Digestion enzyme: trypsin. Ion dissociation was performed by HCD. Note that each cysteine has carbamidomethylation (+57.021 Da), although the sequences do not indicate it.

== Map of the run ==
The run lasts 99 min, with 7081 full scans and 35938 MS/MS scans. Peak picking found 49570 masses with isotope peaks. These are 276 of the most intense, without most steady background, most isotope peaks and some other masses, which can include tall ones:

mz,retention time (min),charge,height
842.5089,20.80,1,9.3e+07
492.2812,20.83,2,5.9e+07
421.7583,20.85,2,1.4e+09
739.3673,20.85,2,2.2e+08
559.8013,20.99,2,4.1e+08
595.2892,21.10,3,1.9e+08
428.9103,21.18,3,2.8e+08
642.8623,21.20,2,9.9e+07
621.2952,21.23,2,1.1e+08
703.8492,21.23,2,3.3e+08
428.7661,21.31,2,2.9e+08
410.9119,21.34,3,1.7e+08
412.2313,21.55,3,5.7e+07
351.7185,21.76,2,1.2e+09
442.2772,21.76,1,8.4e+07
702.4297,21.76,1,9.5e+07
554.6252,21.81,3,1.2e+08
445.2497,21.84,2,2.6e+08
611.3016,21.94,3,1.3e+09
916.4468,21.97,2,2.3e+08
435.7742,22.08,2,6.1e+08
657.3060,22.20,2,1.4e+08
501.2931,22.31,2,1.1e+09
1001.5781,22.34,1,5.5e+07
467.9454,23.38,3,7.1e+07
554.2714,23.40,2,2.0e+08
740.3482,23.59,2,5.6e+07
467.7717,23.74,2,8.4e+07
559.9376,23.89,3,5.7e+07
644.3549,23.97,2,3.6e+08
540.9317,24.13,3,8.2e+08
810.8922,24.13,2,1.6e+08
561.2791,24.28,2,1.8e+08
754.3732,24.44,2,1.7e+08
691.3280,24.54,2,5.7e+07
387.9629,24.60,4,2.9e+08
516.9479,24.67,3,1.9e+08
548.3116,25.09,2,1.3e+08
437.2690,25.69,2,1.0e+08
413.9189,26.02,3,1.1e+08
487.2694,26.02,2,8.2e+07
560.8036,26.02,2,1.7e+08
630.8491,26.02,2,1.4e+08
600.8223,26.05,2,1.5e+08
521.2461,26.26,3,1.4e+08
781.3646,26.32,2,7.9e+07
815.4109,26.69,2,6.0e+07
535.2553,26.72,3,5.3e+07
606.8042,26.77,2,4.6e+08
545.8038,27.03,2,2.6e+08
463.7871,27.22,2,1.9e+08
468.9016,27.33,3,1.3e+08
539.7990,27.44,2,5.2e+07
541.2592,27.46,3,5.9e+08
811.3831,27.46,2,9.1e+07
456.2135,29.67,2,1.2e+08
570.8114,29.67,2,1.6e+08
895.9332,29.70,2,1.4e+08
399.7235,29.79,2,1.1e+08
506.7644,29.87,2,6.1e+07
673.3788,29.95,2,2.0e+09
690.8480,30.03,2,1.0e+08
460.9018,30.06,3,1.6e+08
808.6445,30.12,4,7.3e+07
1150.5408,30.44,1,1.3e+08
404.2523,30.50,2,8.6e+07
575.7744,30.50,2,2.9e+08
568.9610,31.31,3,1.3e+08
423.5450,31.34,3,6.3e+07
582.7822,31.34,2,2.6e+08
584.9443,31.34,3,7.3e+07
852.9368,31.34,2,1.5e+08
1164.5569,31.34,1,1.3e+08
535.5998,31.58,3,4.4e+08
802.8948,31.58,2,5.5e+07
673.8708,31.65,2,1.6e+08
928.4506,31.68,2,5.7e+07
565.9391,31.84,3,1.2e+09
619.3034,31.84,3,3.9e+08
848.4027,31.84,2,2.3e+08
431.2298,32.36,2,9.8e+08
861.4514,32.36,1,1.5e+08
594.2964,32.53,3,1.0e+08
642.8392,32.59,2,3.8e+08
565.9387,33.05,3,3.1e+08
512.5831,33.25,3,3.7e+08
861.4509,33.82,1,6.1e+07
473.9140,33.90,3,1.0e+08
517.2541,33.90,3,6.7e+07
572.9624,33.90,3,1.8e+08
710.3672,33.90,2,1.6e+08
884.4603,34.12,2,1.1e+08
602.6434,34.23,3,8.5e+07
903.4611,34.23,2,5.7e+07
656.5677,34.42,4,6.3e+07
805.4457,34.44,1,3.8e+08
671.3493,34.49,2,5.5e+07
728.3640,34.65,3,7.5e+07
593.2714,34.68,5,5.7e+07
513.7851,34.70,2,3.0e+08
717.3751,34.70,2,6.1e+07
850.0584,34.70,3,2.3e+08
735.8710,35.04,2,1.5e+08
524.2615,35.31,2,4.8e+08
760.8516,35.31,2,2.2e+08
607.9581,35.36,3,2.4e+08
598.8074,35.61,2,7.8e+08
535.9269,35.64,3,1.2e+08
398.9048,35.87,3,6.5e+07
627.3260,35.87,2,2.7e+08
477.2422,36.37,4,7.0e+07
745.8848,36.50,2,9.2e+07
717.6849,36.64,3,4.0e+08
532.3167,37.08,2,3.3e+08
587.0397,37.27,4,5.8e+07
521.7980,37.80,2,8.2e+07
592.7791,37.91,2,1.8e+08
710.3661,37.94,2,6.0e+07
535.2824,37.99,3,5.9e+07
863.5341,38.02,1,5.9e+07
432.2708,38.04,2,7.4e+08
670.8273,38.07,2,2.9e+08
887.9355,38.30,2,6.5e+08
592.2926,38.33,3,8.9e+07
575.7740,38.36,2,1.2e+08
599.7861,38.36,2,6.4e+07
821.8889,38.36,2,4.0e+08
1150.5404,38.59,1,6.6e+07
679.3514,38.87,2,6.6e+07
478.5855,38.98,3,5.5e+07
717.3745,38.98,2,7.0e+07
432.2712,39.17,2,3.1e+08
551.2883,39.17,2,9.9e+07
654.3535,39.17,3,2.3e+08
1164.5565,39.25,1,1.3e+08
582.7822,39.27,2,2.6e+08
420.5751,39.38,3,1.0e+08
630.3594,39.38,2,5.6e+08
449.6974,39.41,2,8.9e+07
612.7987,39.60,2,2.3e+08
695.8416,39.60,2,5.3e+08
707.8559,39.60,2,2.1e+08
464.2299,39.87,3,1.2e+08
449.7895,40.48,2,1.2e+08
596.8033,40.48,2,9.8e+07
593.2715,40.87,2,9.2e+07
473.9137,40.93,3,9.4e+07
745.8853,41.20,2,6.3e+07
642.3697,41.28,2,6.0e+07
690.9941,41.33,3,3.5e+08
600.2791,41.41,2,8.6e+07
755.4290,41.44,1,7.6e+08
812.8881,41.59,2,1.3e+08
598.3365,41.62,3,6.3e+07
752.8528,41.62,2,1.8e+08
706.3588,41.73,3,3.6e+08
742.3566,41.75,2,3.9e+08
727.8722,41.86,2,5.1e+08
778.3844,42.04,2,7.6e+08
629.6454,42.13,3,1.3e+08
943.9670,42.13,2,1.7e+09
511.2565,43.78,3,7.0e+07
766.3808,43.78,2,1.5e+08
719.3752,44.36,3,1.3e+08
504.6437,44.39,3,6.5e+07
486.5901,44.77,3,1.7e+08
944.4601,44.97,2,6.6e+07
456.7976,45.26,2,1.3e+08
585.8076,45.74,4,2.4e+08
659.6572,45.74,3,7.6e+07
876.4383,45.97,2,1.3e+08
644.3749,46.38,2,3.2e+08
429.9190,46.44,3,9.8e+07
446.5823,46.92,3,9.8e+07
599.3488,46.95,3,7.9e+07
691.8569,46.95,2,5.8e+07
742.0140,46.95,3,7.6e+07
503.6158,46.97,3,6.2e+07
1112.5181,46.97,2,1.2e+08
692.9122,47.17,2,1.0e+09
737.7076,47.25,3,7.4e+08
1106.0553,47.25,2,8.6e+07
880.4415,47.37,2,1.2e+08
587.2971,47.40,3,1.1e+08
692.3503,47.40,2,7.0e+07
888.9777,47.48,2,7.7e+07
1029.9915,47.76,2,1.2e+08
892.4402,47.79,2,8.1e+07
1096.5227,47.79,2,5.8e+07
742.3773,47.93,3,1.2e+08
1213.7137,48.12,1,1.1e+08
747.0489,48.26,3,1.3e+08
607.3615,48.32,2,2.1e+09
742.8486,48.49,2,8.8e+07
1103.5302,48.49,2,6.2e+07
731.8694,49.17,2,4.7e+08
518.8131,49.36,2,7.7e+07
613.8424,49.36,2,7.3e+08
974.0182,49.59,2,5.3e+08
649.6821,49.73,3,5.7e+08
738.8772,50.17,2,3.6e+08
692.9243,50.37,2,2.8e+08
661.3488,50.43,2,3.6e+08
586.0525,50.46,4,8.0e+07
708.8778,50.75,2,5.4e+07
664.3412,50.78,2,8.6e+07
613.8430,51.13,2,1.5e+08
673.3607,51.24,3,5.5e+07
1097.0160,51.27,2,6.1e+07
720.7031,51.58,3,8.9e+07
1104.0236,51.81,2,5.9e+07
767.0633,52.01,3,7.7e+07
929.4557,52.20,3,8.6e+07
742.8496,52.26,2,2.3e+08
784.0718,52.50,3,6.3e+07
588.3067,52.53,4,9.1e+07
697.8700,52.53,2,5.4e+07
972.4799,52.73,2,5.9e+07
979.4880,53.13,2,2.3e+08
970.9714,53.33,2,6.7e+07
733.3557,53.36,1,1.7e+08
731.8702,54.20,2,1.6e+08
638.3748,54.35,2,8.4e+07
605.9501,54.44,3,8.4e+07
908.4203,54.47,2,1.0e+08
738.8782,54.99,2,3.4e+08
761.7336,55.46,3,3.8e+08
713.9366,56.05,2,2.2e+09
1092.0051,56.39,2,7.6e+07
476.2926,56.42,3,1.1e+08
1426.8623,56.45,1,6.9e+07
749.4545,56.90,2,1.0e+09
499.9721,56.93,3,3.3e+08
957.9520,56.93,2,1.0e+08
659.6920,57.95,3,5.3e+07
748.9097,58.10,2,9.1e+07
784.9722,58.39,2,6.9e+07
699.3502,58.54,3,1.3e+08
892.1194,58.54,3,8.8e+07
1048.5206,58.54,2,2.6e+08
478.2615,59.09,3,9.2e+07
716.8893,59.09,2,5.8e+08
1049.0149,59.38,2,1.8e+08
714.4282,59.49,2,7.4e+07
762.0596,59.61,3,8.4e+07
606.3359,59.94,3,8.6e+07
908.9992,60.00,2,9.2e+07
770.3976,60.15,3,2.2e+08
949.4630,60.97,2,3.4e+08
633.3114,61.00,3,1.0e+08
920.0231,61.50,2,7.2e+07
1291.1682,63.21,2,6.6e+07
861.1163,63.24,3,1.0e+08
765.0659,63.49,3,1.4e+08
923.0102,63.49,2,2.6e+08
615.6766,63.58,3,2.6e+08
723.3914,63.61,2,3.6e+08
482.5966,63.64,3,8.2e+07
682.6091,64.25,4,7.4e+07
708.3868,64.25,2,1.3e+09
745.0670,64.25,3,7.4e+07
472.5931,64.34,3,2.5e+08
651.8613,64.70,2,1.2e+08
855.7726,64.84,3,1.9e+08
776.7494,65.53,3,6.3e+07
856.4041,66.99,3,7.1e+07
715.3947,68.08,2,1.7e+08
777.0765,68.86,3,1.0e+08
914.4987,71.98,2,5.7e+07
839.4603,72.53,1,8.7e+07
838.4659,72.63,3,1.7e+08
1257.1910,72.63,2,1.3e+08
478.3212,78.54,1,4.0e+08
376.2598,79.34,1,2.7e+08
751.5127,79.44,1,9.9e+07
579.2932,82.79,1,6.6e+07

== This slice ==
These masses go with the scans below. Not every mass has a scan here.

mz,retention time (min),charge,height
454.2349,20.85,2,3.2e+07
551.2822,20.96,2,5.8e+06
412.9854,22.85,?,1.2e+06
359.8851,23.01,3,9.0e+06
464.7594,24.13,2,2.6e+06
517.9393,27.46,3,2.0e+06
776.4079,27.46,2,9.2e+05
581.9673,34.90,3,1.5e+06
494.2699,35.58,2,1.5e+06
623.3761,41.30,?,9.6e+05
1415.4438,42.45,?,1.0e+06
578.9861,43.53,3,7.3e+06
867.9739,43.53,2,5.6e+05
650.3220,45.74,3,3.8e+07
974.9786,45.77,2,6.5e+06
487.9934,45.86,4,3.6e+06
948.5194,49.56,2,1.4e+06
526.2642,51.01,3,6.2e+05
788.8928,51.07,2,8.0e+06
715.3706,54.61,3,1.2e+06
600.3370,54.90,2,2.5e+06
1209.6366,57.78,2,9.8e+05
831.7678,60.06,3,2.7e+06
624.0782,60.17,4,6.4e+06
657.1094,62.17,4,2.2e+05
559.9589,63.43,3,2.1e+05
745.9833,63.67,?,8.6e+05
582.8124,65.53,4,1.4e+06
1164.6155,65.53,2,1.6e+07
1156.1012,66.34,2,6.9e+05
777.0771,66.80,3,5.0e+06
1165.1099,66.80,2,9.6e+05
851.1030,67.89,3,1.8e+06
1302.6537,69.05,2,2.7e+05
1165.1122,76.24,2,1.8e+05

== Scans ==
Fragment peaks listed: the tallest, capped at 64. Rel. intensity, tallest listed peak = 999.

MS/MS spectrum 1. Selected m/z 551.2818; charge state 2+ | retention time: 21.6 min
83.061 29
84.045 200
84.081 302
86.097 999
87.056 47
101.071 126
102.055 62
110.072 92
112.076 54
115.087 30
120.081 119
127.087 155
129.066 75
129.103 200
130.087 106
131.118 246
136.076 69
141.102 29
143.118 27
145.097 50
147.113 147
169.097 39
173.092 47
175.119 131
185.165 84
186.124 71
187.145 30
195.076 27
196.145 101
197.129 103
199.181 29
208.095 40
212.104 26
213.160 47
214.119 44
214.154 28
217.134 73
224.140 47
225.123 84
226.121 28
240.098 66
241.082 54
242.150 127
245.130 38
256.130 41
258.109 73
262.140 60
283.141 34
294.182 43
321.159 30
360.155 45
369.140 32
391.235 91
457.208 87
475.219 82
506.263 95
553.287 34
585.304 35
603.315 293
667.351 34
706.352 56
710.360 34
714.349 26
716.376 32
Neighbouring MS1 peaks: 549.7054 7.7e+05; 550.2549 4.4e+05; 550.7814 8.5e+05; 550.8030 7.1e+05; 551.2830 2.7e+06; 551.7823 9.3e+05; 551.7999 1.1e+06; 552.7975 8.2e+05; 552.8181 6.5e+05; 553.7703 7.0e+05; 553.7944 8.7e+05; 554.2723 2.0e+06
Putative IDs: {"LQEQPPFDK": "confident"}
Peak assignments:
- y1, 147.113
- y2, 262.140
- y4, 506.263
- y5, 603.315
- b2, 242.150
- y1-H2O, 129.103
- y1-NH3, 130.087
- y5-H2O, 585.304
- y6-NH3, 714.349
- b2-H2O, 224.140
- b2-NH3, 225.123
- a2, 214.154
- internal PFD, 360.155
- internal PPFD, 457.208
- E-H2O immonium, 84.045
- K-NH3 immonium, 84.081
- L/I immonium, 86.097
- Q immonium, 101.071
- E immonium, 102.055
- F immonium, 120.081

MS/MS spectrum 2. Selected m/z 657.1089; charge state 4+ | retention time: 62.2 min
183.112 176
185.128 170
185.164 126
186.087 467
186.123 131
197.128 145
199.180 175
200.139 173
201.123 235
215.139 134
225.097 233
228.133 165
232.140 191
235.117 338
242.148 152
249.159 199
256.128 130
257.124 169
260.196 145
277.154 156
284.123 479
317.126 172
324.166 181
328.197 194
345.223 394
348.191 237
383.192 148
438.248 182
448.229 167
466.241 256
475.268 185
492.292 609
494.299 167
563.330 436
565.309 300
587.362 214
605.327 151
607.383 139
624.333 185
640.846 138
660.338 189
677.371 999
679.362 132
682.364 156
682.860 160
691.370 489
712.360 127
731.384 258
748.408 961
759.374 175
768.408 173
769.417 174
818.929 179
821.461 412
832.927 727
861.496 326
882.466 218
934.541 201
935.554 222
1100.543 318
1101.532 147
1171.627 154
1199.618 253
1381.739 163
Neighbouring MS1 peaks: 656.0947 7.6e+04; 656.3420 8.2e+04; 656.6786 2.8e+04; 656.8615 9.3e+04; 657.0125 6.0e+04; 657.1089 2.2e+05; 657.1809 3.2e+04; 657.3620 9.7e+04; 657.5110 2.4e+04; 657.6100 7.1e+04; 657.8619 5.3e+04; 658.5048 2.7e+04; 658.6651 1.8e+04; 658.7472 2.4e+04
Putative IDs: {"AAVSHVNQVFRATPGEVLANAFGLR as its M+1 isotope": "confident"}
Peak assignments:
- y3, 345.223
- y4, 492.292
- y5, 563.330
- y6, 677.371
- y7, 748.408
- y8, 861.496
- b3, 242.148
- b5, 466.241
- b6, 565.309
- b11(2+), 605.327
- b12(2+), 640.846
- b13, 1381.739
- b13(2+), 691.370
- b15(2+), 768.408
- b16(2+), 832.927
- b17(2+), 882.466
- y3-NH3, 328.197
- y4-NH3, 475.268
- y6-NH3, 660.338
- y7-NH3, 731.384
- b5-H2O, 448.229
- b13-H2O(2+), 682.364
- b13-NH3(2+), 682.860
- a5, 438.248
- internal LA, 185.128
- internal AN, 186.087
- internal QV-CO, 200.139
- internal SH, 225.097
- internal QV, 228.133
- internal TPG, 256.128
- internal ANA, 257.124
- internal PGE, 284.123
- internal VSH, 324.166
- internal PGEV, 383.192

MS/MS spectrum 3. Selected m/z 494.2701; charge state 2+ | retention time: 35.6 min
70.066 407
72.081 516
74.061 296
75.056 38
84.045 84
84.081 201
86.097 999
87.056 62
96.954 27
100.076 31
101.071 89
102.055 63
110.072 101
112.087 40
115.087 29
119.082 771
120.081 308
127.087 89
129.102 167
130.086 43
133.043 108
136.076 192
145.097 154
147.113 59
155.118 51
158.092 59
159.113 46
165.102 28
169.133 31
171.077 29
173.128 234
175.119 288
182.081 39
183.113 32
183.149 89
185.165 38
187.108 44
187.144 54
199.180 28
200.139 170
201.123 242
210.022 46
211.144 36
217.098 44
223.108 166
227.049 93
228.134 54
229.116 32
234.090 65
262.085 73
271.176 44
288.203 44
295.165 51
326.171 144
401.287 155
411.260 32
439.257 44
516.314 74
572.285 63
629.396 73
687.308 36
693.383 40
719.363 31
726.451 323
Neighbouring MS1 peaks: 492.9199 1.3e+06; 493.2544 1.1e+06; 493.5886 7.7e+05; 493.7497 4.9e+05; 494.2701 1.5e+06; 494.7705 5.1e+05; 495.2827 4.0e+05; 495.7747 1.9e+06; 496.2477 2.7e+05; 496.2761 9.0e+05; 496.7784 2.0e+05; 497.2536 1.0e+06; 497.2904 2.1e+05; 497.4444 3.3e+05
Putative IDs: {"TCPLDIIR": "confident"}
Peak assignments:
- y1, 175.119
- y2, 288.203
- y3, 401.287
- y4, 516.314
- y5, 629.396
- y6, 726.451
- b2, 262.085
- y1-NH3, 158.092
- y2-NH3, 271.176
- a1, 74.061
- a2, 234.090
- internal PLD, 326.171
- internal PLDI, 439.257
- P immonium, 70.066
- L/I immonium, 86.097
- R-NH3 immonium, 112.087
- C(cam) immonium, 133.043

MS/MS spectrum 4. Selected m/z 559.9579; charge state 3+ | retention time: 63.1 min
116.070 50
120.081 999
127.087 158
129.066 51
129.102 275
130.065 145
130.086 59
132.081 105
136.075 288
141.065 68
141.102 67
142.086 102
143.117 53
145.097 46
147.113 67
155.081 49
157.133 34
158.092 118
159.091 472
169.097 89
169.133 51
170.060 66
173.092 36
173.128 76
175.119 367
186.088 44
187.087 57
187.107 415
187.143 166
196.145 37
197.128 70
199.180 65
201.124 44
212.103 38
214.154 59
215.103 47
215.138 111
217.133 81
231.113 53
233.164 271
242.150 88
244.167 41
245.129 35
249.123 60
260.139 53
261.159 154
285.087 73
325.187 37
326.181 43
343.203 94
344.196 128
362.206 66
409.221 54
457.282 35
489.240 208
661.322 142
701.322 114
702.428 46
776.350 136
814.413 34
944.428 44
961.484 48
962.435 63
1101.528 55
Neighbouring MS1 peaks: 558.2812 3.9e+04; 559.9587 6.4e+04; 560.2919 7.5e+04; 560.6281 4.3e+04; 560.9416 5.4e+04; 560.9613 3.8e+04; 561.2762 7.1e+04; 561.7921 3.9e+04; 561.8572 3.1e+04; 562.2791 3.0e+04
Putative IDs: {"LFTLQIWDTAGQER": "fairly confident", "IFTLQIWDTAGQER": "doubtful"}
Leucine and isoleucine cannot be told apart here.
Peak assignments (best match):
- y1, 175.119
- y4, 489.240
- y6, 661.322
- y7, 776.350
- y8, 962.435
- b2, 261.159
- b3, 362.206
- y1-NH3, 158.092
- y8-H2O, 944.428
- b3-H2O, 344.196
- b4-H2O, 457.282
- a2, 233.164
- internal AG, 129.066
- internal TA-CO, 145.097
- internal TA-H2O, 155.081
- internal TA, 173.092
- internal GQ, 186.088
- internal TL-CO, 187.143
- internal TL-H2O, 197.128
- internal LQ-CO, 214.154
- internal TL, 215.138
- internal FT-H2O, 231.113
- internal LQ, 242.150
- internal FT, 249.123
- F immonium, 120.081
- W immonium, 159.091

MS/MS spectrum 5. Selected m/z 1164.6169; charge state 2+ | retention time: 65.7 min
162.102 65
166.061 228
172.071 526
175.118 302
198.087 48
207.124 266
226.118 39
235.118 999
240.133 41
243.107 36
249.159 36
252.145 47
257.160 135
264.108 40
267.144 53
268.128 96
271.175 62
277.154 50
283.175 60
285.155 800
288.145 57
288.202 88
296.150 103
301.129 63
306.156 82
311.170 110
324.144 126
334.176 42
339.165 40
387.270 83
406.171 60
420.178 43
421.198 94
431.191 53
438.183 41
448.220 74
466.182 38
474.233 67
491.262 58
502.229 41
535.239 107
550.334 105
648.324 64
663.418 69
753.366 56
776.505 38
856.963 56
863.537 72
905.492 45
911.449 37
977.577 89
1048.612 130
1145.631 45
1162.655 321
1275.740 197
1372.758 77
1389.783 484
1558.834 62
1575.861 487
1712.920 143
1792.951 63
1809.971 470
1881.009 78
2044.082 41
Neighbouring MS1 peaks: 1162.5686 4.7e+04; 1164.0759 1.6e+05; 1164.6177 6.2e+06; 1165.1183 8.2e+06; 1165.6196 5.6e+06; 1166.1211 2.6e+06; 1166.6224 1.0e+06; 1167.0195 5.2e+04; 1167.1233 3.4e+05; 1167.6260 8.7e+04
Putative IDs: {"NGIYAPHWNINANSLLYVIR": "confident"}
Peak assignments:
- y1, 175.118
- y2, 288.202
- y3, 387.270
- y4, 550.334
- y5, 663.418
- y6, 776.505
- y7, 863.537
- y8, 977.577
- y9, 1048.612
- y10, 1162.655
- y11, 1275.740
- y12, 1389.783
- y13, 1575.861
- y14, 1712.920
- y14(2+), 856.963
- y15, 1809.971
- y15(2+), 905.492
- y16, 1881.009
- y17, 2044.082
- b2, 172.071
- b3, 285.155
- b4, 448.220
- b7, 753.366
- y2-NH3, 271.175
- y10-NH3, 1145.631
- y12-NH3, 1372.758
- y13-NH3, 1558.834
- y15-NH3, 1792.951
- b3-H2O, 267.144
- b3-NH3, 268.128
- b4-NH3, 431.191
- b5-NH3, 502.229
- a3, 257.160
- internal PH-CO, 207.124
- internal PH, 235.118
- internal IY-CO, 249.159
- internal IY, 277.154
- internal HW-CO, 296.150
- internal WN, 301.129
- internal APH, 306.156
- internal HW, 324.144
- internal GIY, 334.176
- internal PHW, 421.198
- internal PHWN, 535.239
- internal PHWNI, 648.324

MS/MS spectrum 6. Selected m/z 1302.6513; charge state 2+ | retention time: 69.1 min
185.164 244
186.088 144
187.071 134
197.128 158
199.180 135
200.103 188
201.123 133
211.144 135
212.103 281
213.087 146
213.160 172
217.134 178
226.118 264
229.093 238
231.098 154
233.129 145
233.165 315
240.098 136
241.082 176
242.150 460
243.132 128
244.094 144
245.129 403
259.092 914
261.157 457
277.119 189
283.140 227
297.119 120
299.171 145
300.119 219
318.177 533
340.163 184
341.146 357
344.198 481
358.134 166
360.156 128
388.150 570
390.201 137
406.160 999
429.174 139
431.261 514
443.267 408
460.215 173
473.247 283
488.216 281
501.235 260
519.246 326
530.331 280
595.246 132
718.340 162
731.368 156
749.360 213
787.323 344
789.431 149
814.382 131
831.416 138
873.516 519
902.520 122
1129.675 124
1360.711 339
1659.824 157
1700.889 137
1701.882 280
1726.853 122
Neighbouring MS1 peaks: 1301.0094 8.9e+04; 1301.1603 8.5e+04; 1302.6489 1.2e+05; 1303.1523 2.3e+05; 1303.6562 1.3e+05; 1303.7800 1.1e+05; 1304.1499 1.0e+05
Putative IDs: {"EEFLIQANPSDPENFPFVVIGNK": "confident"}
Peak assignments:
- y2, 261.157
- y3, 318.177
- y4, 431.261
- y5, 530.331
- y8, 873.516
- y12, 1360.711
- y15, 1659.824
- b2, 259.092
- b3, 406.160
- b4, 519.246
- b7, 831.416
- b2-H2O, 241.082
- b3-H2O, 388.150
- b4-H2O, 501.235
- b7-NH3, 814.382
- a2, 231.098
- internal ANP, 283.140
- internal PSD, 300.119
- internal PEN, 341.146
- internal PFV, 344.198
- internal EFL, 390.201
- internal PFVV, 443.267
- internal PENF, 488.216

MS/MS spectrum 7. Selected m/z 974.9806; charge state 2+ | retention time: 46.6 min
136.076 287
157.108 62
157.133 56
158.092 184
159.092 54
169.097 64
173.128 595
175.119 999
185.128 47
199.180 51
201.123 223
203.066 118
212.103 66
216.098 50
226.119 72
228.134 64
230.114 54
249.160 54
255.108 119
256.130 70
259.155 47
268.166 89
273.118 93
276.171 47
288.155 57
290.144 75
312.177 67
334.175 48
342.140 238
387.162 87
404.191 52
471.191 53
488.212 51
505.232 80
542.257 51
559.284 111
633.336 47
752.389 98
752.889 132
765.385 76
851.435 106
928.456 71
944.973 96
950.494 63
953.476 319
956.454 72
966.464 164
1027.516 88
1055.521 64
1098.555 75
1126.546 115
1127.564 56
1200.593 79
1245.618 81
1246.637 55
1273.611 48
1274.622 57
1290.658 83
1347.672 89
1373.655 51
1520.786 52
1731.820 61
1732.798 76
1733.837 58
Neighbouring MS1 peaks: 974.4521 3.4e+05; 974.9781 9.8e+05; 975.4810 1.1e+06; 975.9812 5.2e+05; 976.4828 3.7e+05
Putative IDs: {"SLSDRFSYVAFK[Carbamyl]TNDR": "fairly confident"}
Peak assignments:
- y1, 175.119
- y2, 290.144
- y3, 404.191
- y4, 505.232
- b2, 201.123
- b3, 288.155
- b5, 559.284
- b8, 956.454
- b9, 1055.521
- b10, 1126.546
- b11, 1273.611
- y1-H2O, 157.108
- y1-NH3, 158.092
- y2-NH3, 273.118
- y3-NH3, 387.162
- y4-NH3, 488.212
- y11-NH3, 1373.655
- y12-NH3(2+), 765.385
- y14-NH3, 1731.820
- b5-NH3, 542.257
- a2, 173.128
- a8, 928.456
- a9, 1027.516
- a10, 1098.555
- a11, 1245.618
- prec-NH3(2+), 966.464
- internal SD, 203.066
- internal TN, 216.098
- internal YVA, 334.175
- Y immonium, 136.076
- b11 13C, 1274.622

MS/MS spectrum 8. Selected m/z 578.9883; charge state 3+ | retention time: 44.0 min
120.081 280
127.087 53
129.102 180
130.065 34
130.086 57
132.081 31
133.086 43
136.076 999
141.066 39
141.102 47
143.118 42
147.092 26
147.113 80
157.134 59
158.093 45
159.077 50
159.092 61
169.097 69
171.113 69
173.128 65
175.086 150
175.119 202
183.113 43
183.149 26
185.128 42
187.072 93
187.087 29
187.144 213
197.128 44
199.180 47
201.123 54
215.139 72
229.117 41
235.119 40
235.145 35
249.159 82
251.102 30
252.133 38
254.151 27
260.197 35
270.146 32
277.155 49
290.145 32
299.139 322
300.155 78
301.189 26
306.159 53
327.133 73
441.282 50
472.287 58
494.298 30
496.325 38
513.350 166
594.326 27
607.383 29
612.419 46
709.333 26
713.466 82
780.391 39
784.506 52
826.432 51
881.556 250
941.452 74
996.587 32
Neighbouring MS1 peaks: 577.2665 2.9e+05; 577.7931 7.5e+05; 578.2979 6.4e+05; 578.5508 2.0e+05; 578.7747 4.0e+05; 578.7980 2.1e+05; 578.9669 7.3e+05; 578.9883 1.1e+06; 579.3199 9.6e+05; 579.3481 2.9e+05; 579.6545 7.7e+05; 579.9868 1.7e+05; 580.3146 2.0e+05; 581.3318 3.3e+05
Putative IDs: {"YYIGEIDPATVPLKR": "confident"}
Peak assignments:
- y1, 175.119
- y4, 513.350
- y5, 612.419
- y6, 713.466
- y7, 784.506
- y8, 881.556
- y8(2+), 441.282
- y9, 996.587
- b2, 327.133
- y1-NH3, 158.093
- y4-NH3, 496.325
- a2, 299.139
- internal PA-CO, 141.102
- internal IG-CO, 143.118
- internal GE-CO, 159.077
- internal PA, 169.097
- internal IG, 171.113
- internal TV-CO, 173.128
- internal TV-H2O, 183.113
- internal GE, 187.072
- internal VP, 197.128
- internal TV, 201.123
- internal ID, 229.117
- internal YI-CO, 249.159
- internal PAT-H2O, 252.133
- internal PAT, 270.146
- internal YI, 277.155
- internal IGE, 300.155
- Y immonium, 136.076

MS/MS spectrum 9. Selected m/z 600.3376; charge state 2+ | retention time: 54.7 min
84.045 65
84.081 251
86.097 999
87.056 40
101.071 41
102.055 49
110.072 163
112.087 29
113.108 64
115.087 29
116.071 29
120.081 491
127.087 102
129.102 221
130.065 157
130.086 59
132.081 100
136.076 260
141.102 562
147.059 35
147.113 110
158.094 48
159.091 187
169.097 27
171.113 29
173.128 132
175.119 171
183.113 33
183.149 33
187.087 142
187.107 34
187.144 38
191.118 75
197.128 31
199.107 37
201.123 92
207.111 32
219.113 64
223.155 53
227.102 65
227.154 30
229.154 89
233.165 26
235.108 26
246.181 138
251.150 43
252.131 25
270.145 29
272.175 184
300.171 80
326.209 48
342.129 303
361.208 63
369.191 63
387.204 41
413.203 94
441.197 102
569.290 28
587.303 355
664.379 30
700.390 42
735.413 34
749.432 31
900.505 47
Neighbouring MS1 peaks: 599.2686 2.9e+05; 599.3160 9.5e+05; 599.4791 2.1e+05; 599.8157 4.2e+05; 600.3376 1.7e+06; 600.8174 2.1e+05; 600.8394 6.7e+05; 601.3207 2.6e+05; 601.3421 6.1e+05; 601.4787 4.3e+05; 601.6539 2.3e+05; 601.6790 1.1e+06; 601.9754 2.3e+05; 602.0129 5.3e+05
Putative IDs: {"LWSLIPEDVK": "confident"}
Peak assignments:
- y1, 147.113
- y2, 246.181
- y3, 361.208
- y5, 587.303
- y6, 700.390
- y8, 900.505
- b2, 300.171
- b3, 387.204
- y1-H2O, 129.102
- y1-NH3, 130.086
- y2-NH3, 229.154
- y5-H2O, 569.290
- b3-H2O, 369.191
- a2, 272.175
- internal PED, 342.129
- internal PEDV, 441.197
- E-H2O immonium, 84.045
- K-NH3 immonium, 84.081
- L/I immonium, 86.097
- E immonium, 102.055
- W immonium, 159.091

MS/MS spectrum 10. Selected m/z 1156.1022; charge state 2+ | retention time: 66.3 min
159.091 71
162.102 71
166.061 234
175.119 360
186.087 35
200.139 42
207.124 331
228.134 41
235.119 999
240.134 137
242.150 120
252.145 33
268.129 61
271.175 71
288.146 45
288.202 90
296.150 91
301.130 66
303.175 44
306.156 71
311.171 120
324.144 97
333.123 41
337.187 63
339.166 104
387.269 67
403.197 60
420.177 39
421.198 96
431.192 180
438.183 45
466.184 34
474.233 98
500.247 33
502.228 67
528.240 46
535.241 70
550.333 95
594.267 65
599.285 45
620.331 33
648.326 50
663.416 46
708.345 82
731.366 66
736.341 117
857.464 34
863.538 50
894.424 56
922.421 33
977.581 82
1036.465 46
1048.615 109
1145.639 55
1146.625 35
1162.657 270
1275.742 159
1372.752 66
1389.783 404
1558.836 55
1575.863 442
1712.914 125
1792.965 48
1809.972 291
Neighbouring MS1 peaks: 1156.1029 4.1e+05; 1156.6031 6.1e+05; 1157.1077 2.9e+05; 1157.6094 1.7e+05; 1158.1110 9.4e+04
Compared with scan 5, this peptide measures about 17.03 Da lighter. Recurring here: scan 5's y8, y9, y10, y11, y12, y13, y14 and y15. Moved by the same mass: scan 5's b3 to 268.129, b4 to 431.192, b7 to 736.341.
Putative IDs: {"N[Ammonia-loss]GIYAPHWNINANSLLYVIR": "leaning"}
Peak assignments:
- y1, 175.119
- y2, 288.202
- y3, 387.269
- y4, 550.333
- y5, 663.416
- y7, 863.538
- y8, 977.581
- y9, 1048.615
- y10, 1162.657
- y11, 1275.742
- y12, 1389.783
- y13, 1575.863
- y14, 1712.914
- y15, 1809.972
- b3, 268.129
- b4, 431.192
- b5, 502.228
- b6, 599.285
- b7, 736.341
- b8, 922.421
- b9, 1036.465
- y2-NH3, 271.175
- y10-NH3, 1145.639
- y12-NH3, 1372.752
- y13-NH3, 1558.836
- y15-NH3, 1792.965
- a3, 240.134
- a4, 403.197
- a5, 474.233
- a7, 708.345
- a8, 894.424
- internal NA, 186.087
- internal NI-CO, 200.139
- internal PH-CO, 207.124
- internal NI, 228.134
- internal PH, 235.119
- internal HW-CO, 296.150
- internal WN, 301.130
- internal APH, 306.156
- internal HW, 324.144
- internal PHW, 421.198
- internal PHWN, 535.241
- internal PHWNI, 648.326
- W immonium, 159.091

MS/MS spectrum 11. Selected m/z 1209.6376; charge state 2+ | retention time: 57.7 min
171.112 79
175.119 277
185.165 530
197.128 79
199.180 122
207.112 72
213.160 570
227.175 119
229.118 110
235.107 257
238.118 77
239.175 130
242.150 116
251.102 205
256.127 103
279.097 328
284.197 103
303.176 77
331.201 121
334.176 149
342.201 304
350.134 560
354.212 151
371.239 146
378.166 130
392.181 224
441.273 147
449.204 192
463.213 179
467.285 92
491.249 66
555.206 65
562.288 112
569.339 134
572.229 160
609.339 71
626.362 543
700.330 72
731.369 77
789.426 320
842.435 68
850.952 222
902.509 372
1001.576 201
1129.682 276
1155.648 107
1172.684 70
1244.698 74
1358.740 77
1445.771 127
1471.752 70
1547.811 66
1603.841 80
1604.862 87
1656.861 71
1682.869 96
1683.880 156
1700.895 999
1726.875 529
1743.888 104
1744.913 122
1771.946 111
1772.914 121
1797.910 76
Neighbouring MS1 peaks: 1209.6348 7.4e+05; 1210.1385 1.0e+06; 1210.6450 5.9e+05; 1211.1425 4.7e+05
Putative IDs: unknown

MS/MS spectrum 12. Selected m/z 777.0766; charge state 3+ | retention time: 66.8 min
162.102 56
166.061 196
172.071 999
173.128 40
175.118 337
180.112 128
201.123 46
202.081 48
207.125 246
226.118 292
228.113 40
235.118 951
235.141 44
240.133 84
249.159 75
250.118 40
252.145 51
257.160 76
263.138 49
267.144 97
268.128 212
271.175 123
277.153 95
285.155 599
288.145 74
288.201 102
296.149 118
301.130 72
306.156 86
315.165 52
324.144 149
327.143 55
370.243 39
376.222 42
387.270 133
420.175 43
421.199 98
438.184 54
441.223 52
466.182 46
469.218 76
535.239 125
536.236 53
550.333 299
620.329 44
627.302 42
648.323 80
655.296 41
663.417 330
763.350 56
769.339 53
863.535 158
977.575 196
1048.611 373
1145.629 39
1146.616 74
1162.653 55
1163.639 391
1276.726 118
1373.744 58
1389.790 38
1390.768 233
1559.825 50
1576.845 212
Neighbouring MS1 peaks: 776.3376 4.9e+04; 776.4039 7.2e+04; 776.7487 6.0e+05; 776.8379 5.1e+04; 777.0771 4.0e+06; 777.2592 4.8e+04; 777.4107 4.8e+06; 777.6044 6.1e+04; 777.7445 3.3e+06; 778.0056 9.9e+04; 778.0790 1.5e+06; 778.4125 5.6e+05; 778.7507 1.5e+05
Against scan 5, the neutral mass is about 0.99 Da heavier. Shared peaks include scan 5's y1, y2, y3, y4, y5, y7, y8 and y9. Shifted by that mass: scan 5's y10 to 1163.639, y11 to 1276.726, y12 to 1390.768, y13 to 1576.845.
Putative IDs: {"NGIYAPHWNIN[Deamidated]ANSLLYVIR": "confident"}
Peak assignments:
- y1, 175.118
- y2, 288.201
- y3, 387.270
- y4, 550.333
- y5, 663.417
- y7, 863.535
- y8, 977.575
- y9, 1048.611
- y10, 1163.639
- y11, 1276.726
- y12, 1390.768
- y13, 1576.845
- b2, 172.071
- b3, 285.155
- y2-NH3, 271.175
- y3-NH3, 370.243
- y10-H2O, 1145.629
- y10-NH3, 1146.616
- y12-NH3, 1373.744
- y13-NH3, 1559.825
- b3-H2O, 267.144
- b3-NH3, 268.128
- a3, 257.160
- internal SL-CO, 173.128
- internal SL, 201.123
- internal NS, 202.081
- internal PH-CO, 207.125
- internal PH, 235.118
- internal IY-CO, 249.159
- internal YV, 263.138
- internal IY, 277.153
- internal HW-CO, 296.149
- internal WN, 301.130
- internal APH, 306.156
- internal NSL, 315.165
- internal HW, 324.144
- internal LYV, 376.222
- internal PHW, 421.199
- internal HWN, 438.184
- internal YAPH, 469.218
- internal PHWN, 535.239
- internal PHWNI, 648.323
- internal PHWNIN[Deamidated], 763.350

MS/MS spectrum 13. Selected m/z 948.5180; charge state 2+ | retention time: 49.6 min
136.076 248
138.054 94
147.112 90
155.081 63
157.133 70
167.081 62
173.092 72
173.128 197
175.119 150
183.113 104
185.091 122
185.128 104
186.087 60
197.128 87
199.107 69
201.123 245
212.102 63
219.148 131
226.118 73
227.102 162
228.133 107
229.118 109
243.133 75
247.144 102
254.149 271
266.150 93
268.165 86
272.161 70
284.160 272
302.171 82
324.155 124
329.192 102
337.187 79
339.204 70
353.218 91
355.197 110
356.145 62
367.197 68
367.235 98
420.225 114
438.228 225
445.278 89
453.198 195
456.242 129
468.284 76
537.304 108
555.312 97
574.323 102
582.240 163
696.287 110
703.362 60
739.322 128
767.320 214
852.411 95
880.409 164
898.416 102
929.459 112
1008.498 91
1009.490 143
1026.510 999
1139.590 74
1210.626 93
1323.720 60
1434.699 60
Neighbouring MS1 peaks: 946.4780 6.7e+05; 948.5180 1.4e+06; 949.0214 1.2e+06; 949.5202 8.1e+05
Putative IDs: {"ATVTTVIALPPEEENALK": "confident"}
Peak assignments:
- y1, 147.112
- y4, 445.278
- y5, 574.323
- y6, 703.362
- y8, 929.459
- y9, 1026.510
- y10, 1139.590
- y11, 1210.626
- y12, 1323.720
- b2, 173.092
- b3, 272.161
- y9-H2O, 1008.498
- y9-NH3, 1009.490
- b2-H2O, 155.081
- b3-H2O, 254.149
- b4-H2O, 355.197
- b5-H2O, 456.242
- b6-H2O, 555.312
- internal TVT-H2O, 284.160
- internal TVT, 302.171
- internal PPE, 324.155
- internal PEE, 356.145
- internal PPEE, 453.198
- internal PPEEE, 582.240
- internal PPEEEN, 696.287

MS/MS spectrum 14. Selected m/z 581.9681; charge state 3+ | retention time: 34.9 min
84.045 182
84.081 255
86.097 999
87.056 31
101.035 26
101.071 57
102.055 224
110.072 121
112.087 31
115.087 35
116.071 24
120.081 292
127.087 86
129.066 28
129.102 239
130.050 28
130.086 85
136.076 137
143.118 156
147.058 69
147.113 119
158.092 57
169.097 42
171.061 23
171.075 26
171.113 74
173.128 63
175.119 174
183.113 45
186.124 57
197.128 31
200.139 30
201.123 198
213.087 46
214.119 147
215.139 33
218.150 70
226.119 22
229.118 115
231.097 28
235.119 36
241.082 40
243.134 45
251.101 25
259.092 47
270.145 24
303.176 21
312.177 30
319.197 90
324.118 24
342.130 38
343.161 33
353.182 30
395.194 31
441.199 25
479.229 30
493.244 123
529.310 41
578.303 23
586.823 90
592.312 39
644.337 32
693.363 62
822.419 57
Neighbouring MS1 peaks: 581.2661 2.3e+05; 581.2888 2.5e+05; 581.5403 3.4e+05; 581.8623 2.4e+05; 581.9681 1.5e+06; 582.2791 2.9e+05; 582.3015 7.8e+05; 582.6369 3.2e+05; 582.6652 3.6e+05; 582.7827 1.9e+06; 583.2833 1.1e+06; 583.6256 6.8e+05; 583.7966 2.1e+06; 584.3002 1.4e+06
Putative IDs: {"VEVEDDRVLQISGER": "fairly confident"}
Peak assignments:
- y1, 175.119
- y9(2+), 529.310
- y10(2+), 586.823
- y11(2+), 644.337
- b2, 229.118
- y1-NH3, 158.092
- a2, 201.123
- E-H2O immonium, 84.045
- L/I immonium, 86.097
- Q immonium, 101.071
- E immonium, 102.055
- R-NH3 immonium, 112.087

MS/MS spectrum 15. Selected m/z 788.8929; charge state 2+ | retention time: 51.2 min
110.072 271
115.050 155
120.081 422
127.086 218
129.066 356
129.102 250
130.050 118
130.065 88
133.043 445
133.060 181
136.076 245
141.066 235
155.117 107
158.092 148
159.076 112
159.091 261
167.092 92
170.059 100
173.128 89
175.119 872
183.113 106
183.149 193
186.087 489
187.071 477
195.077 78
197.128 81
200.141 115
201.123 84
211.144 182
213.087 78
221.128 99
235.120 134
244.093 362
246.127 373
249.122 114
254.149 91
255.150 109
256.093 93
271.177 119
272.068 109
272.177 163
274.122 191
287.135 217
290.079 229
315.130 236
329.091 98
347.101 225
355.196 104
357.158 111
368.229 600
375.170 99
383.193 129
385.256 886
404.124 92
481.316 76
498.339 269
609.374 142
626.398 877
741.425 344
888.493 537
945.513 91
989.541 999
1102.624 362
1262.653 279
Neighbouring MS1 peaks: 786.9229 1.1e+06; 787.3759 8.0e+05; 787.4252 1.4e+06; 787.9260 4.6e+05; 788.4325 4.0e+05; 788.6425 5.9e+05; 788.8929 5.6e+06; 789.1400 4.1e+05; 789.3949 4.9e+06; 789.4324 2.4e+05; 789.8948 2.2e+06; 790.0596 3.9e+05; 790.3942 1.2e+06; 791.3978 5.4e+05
Putative IDs: {"AGGECLTFDQLPLR": "confident"}
Peak assignments:
- y1, 175.119
- y3, 385.256
- y4, 498.339
- y5, 626.398
- y6, 741.425
- y7, 888.493
- y8, 989.541
- y9, 1102.624
- y10, 1262.653
- b2, 129.066
- b3, 186.087
- b4, 315.130
- y2-NH3, 271.177
- y3-NH3, 368.229
- y4-NH3, 481.316
- y5-NH3, 609.374
- a3, 158.092
- a4, 287.135
- internal GG, 115.050
- internal GE-CO, 159.076
- internal LP-CO, 183.149
- internal GE, 187.071
- internal LP, 211.144
- internal TF-CO, 221.128
- internal DQ, 244.093
- internal CL-CO, 246.127
- internal TF, 249.122
- internal EC-H2O, 272.068
- internal CL, 274.122
- internal EC, 290.079
- internal GEC-H2O, 329.091
- internal GEC, 347.101
- internal CLT-H2O, 357.158
- internal CLT, 375.170
- internal GGEC, 404.124
- F immonium, 120.081
- C(cam) immonium, 133.043

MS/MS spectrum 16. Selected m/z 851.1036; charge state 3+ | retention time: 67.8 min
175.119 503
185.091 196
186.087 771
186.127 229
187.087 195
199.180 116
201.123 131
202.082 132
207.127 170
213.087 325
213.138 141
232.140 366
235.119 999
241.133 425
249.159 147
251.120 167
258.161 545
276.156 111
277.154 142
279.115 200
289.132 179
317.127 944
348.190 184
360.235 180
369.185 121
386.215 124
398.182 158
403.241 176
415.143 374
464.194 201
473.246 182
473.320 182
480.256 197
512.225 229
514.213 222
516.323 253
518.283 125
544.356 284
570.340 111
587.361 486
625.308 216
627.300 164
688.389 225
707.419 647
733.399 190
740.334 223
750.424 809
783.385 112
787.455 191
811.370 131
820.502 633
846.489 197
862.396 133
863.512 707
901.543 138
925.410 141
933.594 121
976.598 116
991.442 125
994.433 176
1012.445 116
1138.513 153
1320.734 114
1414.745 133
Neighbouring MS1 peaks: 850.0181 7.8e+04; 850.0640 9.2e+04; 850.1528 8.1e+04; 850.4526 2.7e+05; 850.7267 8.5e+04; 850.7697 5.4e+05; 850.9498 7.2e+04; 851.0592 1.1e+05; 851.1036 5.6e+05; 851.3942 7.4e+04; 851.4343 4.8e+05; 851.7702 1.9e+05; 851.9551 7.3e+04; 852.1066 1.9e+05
Putative IDs: {"NAMFVPH[Oxidation]YNLNANSVLYALK[Carbamyl]GR": "doubtful", "NAMFVP[Oxidation]HYNLNANSVLYALK[Carbamyl]GR": "doubtful"}
Too few site-determining ions to place the modification firmly.
Peak assignments (best match):
- y1, 175.119
- y2, 232.140
- y3, 403.241
- y4, 516.323
- y5, 587.361
- y6, 750.424
- y7, 863.512
- b2, 186.087
- b3, 317.127
- b4, 464.194
- y3-NH3, 386.215
- y5-NH3, 570.340
- y6-NH3, 733.399
- y7-NH3, 846.489
- b7-H2O(2+), 398.182
- a3, 289.132
- internal LYA, 348.190

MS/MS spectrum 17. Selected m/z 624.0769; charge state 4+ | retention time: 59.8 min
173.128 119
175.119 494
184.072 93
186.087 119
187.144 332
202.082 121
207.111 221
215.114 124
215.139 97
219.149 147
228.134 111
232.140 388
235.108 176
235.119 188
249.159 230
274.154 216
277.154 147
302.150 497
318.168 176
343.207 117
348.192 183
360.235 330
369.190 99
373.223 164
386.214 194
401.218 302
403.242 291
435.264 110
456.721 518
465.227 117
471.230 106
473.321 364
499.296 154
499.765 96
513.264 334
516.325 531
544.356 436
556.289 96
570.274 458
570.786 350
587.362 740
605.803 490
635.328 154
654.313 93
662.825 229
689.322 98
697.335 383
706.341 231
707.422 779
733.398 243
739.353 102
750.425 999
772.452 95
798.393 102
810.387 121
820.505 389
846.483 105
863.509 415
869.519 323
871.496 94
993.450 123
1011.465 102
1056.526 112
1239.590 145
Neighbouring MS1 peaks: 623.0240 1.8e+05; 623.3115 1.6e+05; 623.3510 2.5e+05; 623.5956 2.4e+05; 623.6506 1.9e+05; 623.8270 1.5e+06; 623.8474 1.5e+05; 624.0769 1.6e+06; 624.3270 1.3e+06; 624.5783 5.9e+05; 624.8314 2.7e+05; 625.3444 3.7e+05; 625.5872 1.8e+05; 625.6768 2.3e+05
Putative IDs: {"NAMFVPHYNLNANSVLYALKGR as its M+1 isotope": "fairly confident"}
Peak assignments:
- y1, 175.119
- y2, 232.140
- y3, 360.235
- y4, 473.321
- y5, 544.356
- y6, 707.422
- y7, 820.505
- b2, 186.087
- y2-NH3, 215.114
- y3-NH3, 343.207
- internal LYA, 348.192
- internal PHYNLN, 739.353

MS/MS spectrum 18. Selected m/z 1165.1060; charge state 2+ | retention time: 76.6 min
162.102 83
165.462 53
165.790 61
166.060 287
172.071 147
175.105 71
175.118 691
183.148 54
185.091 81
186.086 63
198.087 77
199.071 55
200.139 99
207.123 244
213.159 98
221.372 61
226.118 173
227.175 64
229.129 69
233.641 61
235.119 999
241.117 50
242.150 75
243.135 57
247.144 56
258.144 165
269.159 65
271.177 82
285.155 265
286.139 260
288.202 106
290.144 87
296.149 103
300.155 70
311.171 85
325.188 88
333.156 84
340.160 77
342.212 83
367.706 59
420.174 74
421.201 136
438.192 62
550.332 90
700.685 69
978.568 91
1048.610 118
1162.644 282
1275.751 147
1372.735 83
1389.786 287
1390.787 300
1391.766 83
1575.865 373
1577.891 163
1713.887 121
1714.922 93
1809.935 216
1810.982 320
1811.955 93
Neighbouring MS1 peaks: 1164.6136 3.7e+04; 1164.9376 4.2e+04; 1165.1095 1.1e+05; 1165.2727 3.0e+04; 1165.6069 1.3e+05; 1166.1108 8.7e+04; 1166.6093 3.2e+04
The same neutral mass as scan 12, in a different charge state, but 10 min later. A modification may sit on another residue here, which would move the fragments between the two sites. Recurring here: that scan's y1, y2, y4 and y9.
Putative IDs: {"N[Deamidated]GIYAPHWNINANSLLYVIR": "leaning"}
Peak assignments:
- y1, 175.118
- y2, 288.202
- y4, 550.332
- y9, 1048.610
- y10, 1162.644
- y11, 1275.751
- y12, 1389.786
- y13, 1575.865
- b3, 286.139
- y2-NH3, 271.177
- y12-NH3, 1372.735
- a3, 258.144
- y12 13C, 1390.787

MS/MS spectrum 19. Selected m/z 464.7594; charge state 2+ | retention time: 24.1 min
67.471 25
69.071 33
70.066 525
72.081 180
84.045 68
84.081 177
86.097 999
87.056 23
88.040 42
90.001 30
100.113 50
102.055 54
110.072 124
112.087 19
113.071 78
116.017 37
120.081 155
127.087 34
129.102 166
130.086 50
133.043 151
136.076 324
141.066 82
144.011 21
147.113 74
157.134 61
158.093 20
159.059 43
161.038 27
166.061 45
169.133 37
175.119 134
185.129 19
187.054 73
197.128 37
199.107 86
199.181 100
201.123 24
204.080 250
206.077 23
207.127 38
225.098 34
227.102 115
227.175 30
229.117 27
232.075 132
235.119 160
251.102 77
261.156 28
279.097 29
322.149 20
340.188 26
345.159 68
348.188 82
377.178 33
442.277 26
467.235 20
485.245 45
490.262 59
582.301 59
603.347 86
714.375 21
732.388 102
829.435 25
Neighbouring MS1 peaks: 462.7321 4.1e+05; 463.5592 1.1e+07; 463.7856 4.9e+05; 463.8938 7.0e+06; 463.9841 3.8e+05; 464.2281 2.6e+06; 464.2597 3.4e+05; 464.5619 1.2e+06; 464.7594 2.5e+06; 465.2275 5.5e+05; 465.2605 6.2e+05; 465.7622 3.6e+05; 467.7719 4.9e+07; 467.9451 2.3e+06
Putative IDs: {"VPEILSDR": "confident"}
Peak assignments:
- y1, 175.119
- y3, 377.178
- y4, 490.262
- y5, 603.347
- y6, 732.388
- y7, 829.435
- b2, 197.128
- y1-NH3, 158.093
- y6-H2O, 714.375
- a2, 169.133
- internal PEI, 340.188
- P immonium, 70.066
- V immonium, 72.081
- E-H2O immonium, 84.045
- L/I immonium, 86.097
- D immonium, 88.040
- E immonium, 102.055
- R-NH3 immonium, 112.087

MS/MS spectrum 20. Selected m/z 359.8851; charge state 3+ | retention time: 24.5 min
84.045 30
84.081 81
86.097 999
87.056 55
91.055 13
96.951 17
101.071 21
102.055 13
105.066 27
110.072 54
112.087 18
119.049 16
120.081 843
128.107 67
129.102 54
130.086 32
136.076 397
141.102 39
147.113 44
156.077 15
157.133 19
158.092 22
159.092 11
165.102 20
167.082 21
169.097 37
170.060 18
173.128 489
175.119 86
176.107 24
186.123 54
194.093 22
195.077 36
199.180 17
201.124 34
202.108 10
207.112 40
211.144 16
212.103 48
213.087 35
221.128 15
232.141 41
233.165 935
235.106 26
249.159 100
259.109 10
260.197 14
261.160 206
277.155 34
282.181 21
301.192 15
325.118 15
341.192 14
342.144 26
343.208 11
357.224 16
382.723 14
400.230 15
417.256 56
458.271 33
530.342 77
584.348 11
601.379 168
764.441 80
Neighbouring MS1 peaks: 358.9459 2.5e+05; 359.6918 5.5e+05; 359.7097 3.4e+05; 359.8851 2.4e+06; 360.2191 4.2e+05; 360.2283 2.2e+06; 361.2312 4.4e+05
Putative IDs: {"TVIRFVTNK": "doubtful", "IRFLALTDK as its M+1 isotope": "doubtful"}
The fragments do not clearly separate these candidates.
Peak assignments (best match):
- y1, 147.113
- y6, 764.441
- y6(2+), 382.723
- b2, 201.124
- y1-H2O, 129.102
- y1-NH3, 130.086
- a2, 173.128
- K-NH3 immonium, 84.081
- L/I immonium, 86.097
- N immonium, 87.056
- R-NH3 immonium, 112.087
- F immonium, 120.081

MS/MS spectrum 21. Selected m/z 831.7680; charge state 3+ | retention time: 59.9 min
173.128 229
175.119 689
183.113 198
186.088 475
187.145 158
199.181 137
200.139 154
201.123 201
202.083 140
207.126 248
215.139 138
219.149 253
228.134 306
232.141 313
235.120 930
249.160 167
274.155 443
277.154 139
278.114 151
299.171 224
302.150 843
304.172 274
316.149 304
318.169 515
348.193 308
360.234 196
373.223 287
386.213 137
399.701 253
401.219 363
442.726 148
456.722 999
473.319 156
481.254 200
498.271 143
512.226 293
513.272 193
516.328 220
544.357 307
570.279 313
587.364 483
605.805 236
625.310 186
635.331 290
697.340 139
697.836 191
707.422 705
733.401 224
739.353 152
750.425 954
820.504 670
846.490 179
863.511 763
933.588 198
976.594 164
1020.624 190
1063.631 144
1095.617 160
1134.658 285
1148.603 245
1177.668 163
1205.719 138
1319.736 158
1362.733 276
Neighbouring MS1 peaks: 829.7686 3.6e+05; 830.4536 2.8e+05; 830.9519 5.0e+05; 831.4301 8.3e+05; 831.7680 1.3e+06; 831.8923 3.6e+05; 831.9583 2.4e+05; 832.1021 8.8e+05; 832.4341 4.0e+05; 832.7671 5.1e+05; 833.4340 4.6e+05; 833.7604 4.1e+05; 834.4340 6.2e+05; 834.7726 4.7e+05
Putative IDs: {"NAMFVPHYNLNANSVLYALKGR as its M+1 isotope": "fairly confident"}
Peak assignments:
- y1, 175.119
- y2, 232.141
- y3, 360.234
- y4, 473.319
- y5, 544.357
- y6, 707.422
- y7, 820.504
- b2, 186.088

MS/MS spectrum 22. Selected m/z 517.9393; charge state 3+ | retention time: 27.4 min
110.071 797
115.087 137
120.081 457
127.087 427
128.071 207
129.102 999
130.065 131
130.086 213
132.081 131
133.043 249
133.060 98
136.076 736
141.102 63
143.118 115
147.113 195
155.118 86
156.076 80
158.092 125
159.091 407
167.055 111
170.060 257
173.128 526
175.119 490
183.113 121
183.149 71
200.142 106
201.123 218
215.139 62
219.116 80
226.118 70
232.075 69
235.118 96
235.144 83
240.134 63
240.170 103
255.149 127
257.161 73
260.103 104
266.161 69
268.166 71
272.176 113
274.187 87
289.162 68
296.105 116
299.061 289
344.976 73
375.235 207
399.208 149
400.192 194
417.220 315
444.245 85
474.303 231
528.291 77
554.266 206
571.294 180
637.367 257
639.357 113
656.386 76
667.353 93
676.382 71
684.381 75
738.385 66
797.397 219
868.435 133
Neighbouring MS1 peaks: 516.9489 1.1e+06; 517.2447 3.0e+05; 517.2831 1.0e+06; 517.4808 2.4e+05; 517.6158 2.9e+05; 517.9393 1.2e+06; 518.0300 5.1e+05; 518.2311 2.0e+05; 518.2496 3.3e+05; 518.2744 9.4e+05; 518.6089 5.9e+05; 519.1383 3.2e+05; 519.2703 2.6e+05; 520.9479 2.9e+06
Putative IDs: {"RNEK[Carbamyl]IACYVTVR": "fairly confident"}
Peak assignments:
- y1, 175.119
- y2, 274.187
- y3, 375.235
- y4, 474.303
- y5, 637.367
- y6, 797.397
- y7, 868.435
- b3, 400.192
- b4, 571.294
- b5, 684.381
- y1-NH3, 158.092
- y2-NH3, 257.161
- b4-NH3, 554.266
- b5-NH3, 667.353
- b6-NH3, 738.385
- a5, 656.386
- C(cam) immonium, 133.043
- Y immonium, 136.076

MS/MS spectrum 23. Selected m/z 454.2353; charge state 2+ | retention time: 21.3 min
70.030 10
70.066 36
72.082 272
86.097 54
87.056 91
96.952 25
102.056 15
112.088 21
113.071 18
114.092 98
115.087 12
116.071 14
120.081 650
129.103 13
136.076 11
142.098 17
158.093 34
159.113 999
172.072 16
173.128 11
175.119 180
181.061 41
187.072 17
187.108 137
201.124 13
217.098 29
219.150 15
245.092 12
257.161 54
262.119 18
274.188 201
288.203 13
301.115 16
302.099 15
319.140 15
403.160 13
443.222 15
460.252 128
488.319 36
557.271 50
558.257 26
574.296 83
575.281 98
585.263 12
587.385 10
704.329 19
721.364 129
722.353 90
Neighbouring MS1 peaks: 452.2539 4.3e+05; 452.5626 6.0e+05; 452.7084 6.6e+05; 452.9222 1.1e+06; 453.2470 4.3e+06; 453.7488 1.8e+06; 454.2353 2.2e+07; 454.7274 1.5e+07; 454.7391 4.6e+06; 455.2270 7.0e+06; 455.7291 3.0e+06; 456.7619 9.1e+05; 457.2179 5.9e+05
Putative IDs: {"SVFNGEVR": "confident"}
Peak assignments:
- y1, 175.119
- y2, 274.188
- y4, 460.252
- y5, 574.296
- y6, 721.364
- b2, 187.108
- y1-NH3, 158.093
- y2-NH3, 257.161
- y4-NH3, 443.222
- y5-NH3, 557.271
- a2, 159.113
- internal NG, 172.072
- internal GE, 187.072
- internal FN, 262.119
- internal NGE, 301.115
- internal FNG, 319.140
- V immonium, 72.082
- N immonium, 87.056
- E immonium, 102.056
- R-NH3 immonium, 112.088
- F immonium, 120.081

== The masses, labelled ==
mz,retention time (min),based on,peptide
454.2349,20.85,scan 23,SVFNGEVR
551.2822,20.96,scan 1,LQEQPPFDK
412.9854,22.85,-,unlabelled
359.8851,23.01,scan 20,TVIRFVTNK (only a guess)
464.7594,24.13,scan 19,VPEILSDR
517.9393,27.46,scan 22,RNEK[Carbamyl]IACYVTVR
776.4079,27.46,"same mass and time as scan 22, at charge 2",RNEK[Carbamyl]IACYVTVR
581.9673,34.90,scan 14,VEVEDDRVLQISGER
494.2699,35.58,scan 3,TCPLDIIR
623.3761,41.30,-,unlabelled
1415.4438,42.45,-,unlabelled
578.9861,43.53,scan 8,YYIGEIDPATVPLKR
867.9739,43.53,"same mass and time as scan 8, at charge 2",YYIGEIDPATVPLKR
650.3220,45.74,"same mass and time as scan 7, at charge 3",SLSDRFSYVAFK[Carbamyl]TNDR
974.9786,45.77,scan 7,SLSDRFSYVAFK[Carbamyl]TNDR
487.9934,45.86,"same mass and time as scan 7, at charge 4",SLSDRFSYVAFK[Carbamyl]TNDR
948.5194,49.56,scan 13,ATVTTVIALPPEEENALK
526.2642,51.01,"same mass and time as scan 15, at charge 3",AGGECLTFDQLPLR
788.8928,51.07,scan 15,AGGECLTFDQLPLR
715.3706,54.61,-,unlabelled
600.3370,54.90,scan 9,LWSLIPEDVK
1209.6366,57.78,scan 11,unlabelled
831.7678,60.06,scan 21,NAMFVPHYNLNANSVLYALKGR as its M+1 isotope
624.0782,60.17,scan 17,NAMFVPHYNLNANSVLYALKGR as its M+1 isotope
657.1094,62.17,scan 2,AAVSHVNQVFRATPGEVLANAFGLR as its M+1 isotope
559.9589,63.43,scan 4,LFTLQIWDTAGQER
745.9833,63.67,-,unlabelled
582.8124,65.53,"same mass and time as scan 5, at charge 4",NGIYAPHWNINANSLLYVIR
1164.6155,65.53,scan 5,NGIYAPHWNINANSLLYVIR
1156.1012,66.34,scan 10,N[Ammonia-loss]GIYAPHWNINANSLLYVIR (uncertain)
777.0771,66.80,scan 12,NGIYAPHWNIN[Deamidated]ANSLLYVIR
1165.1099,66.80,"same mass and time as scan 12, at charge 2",NGIYAPHWNIN[Deamidated]ANSLLYVIR
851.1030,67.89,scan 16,NAMFVPH[Oxidation]YNLNANSVLYALK[Carbamyl]GR (only a guess)
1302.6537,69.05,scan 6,EEFLIQANPSDPENFPFVVIGNK
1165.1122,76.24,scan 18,N[Deamidated]GIYAPHWNINANSLLYVIR (uncertain)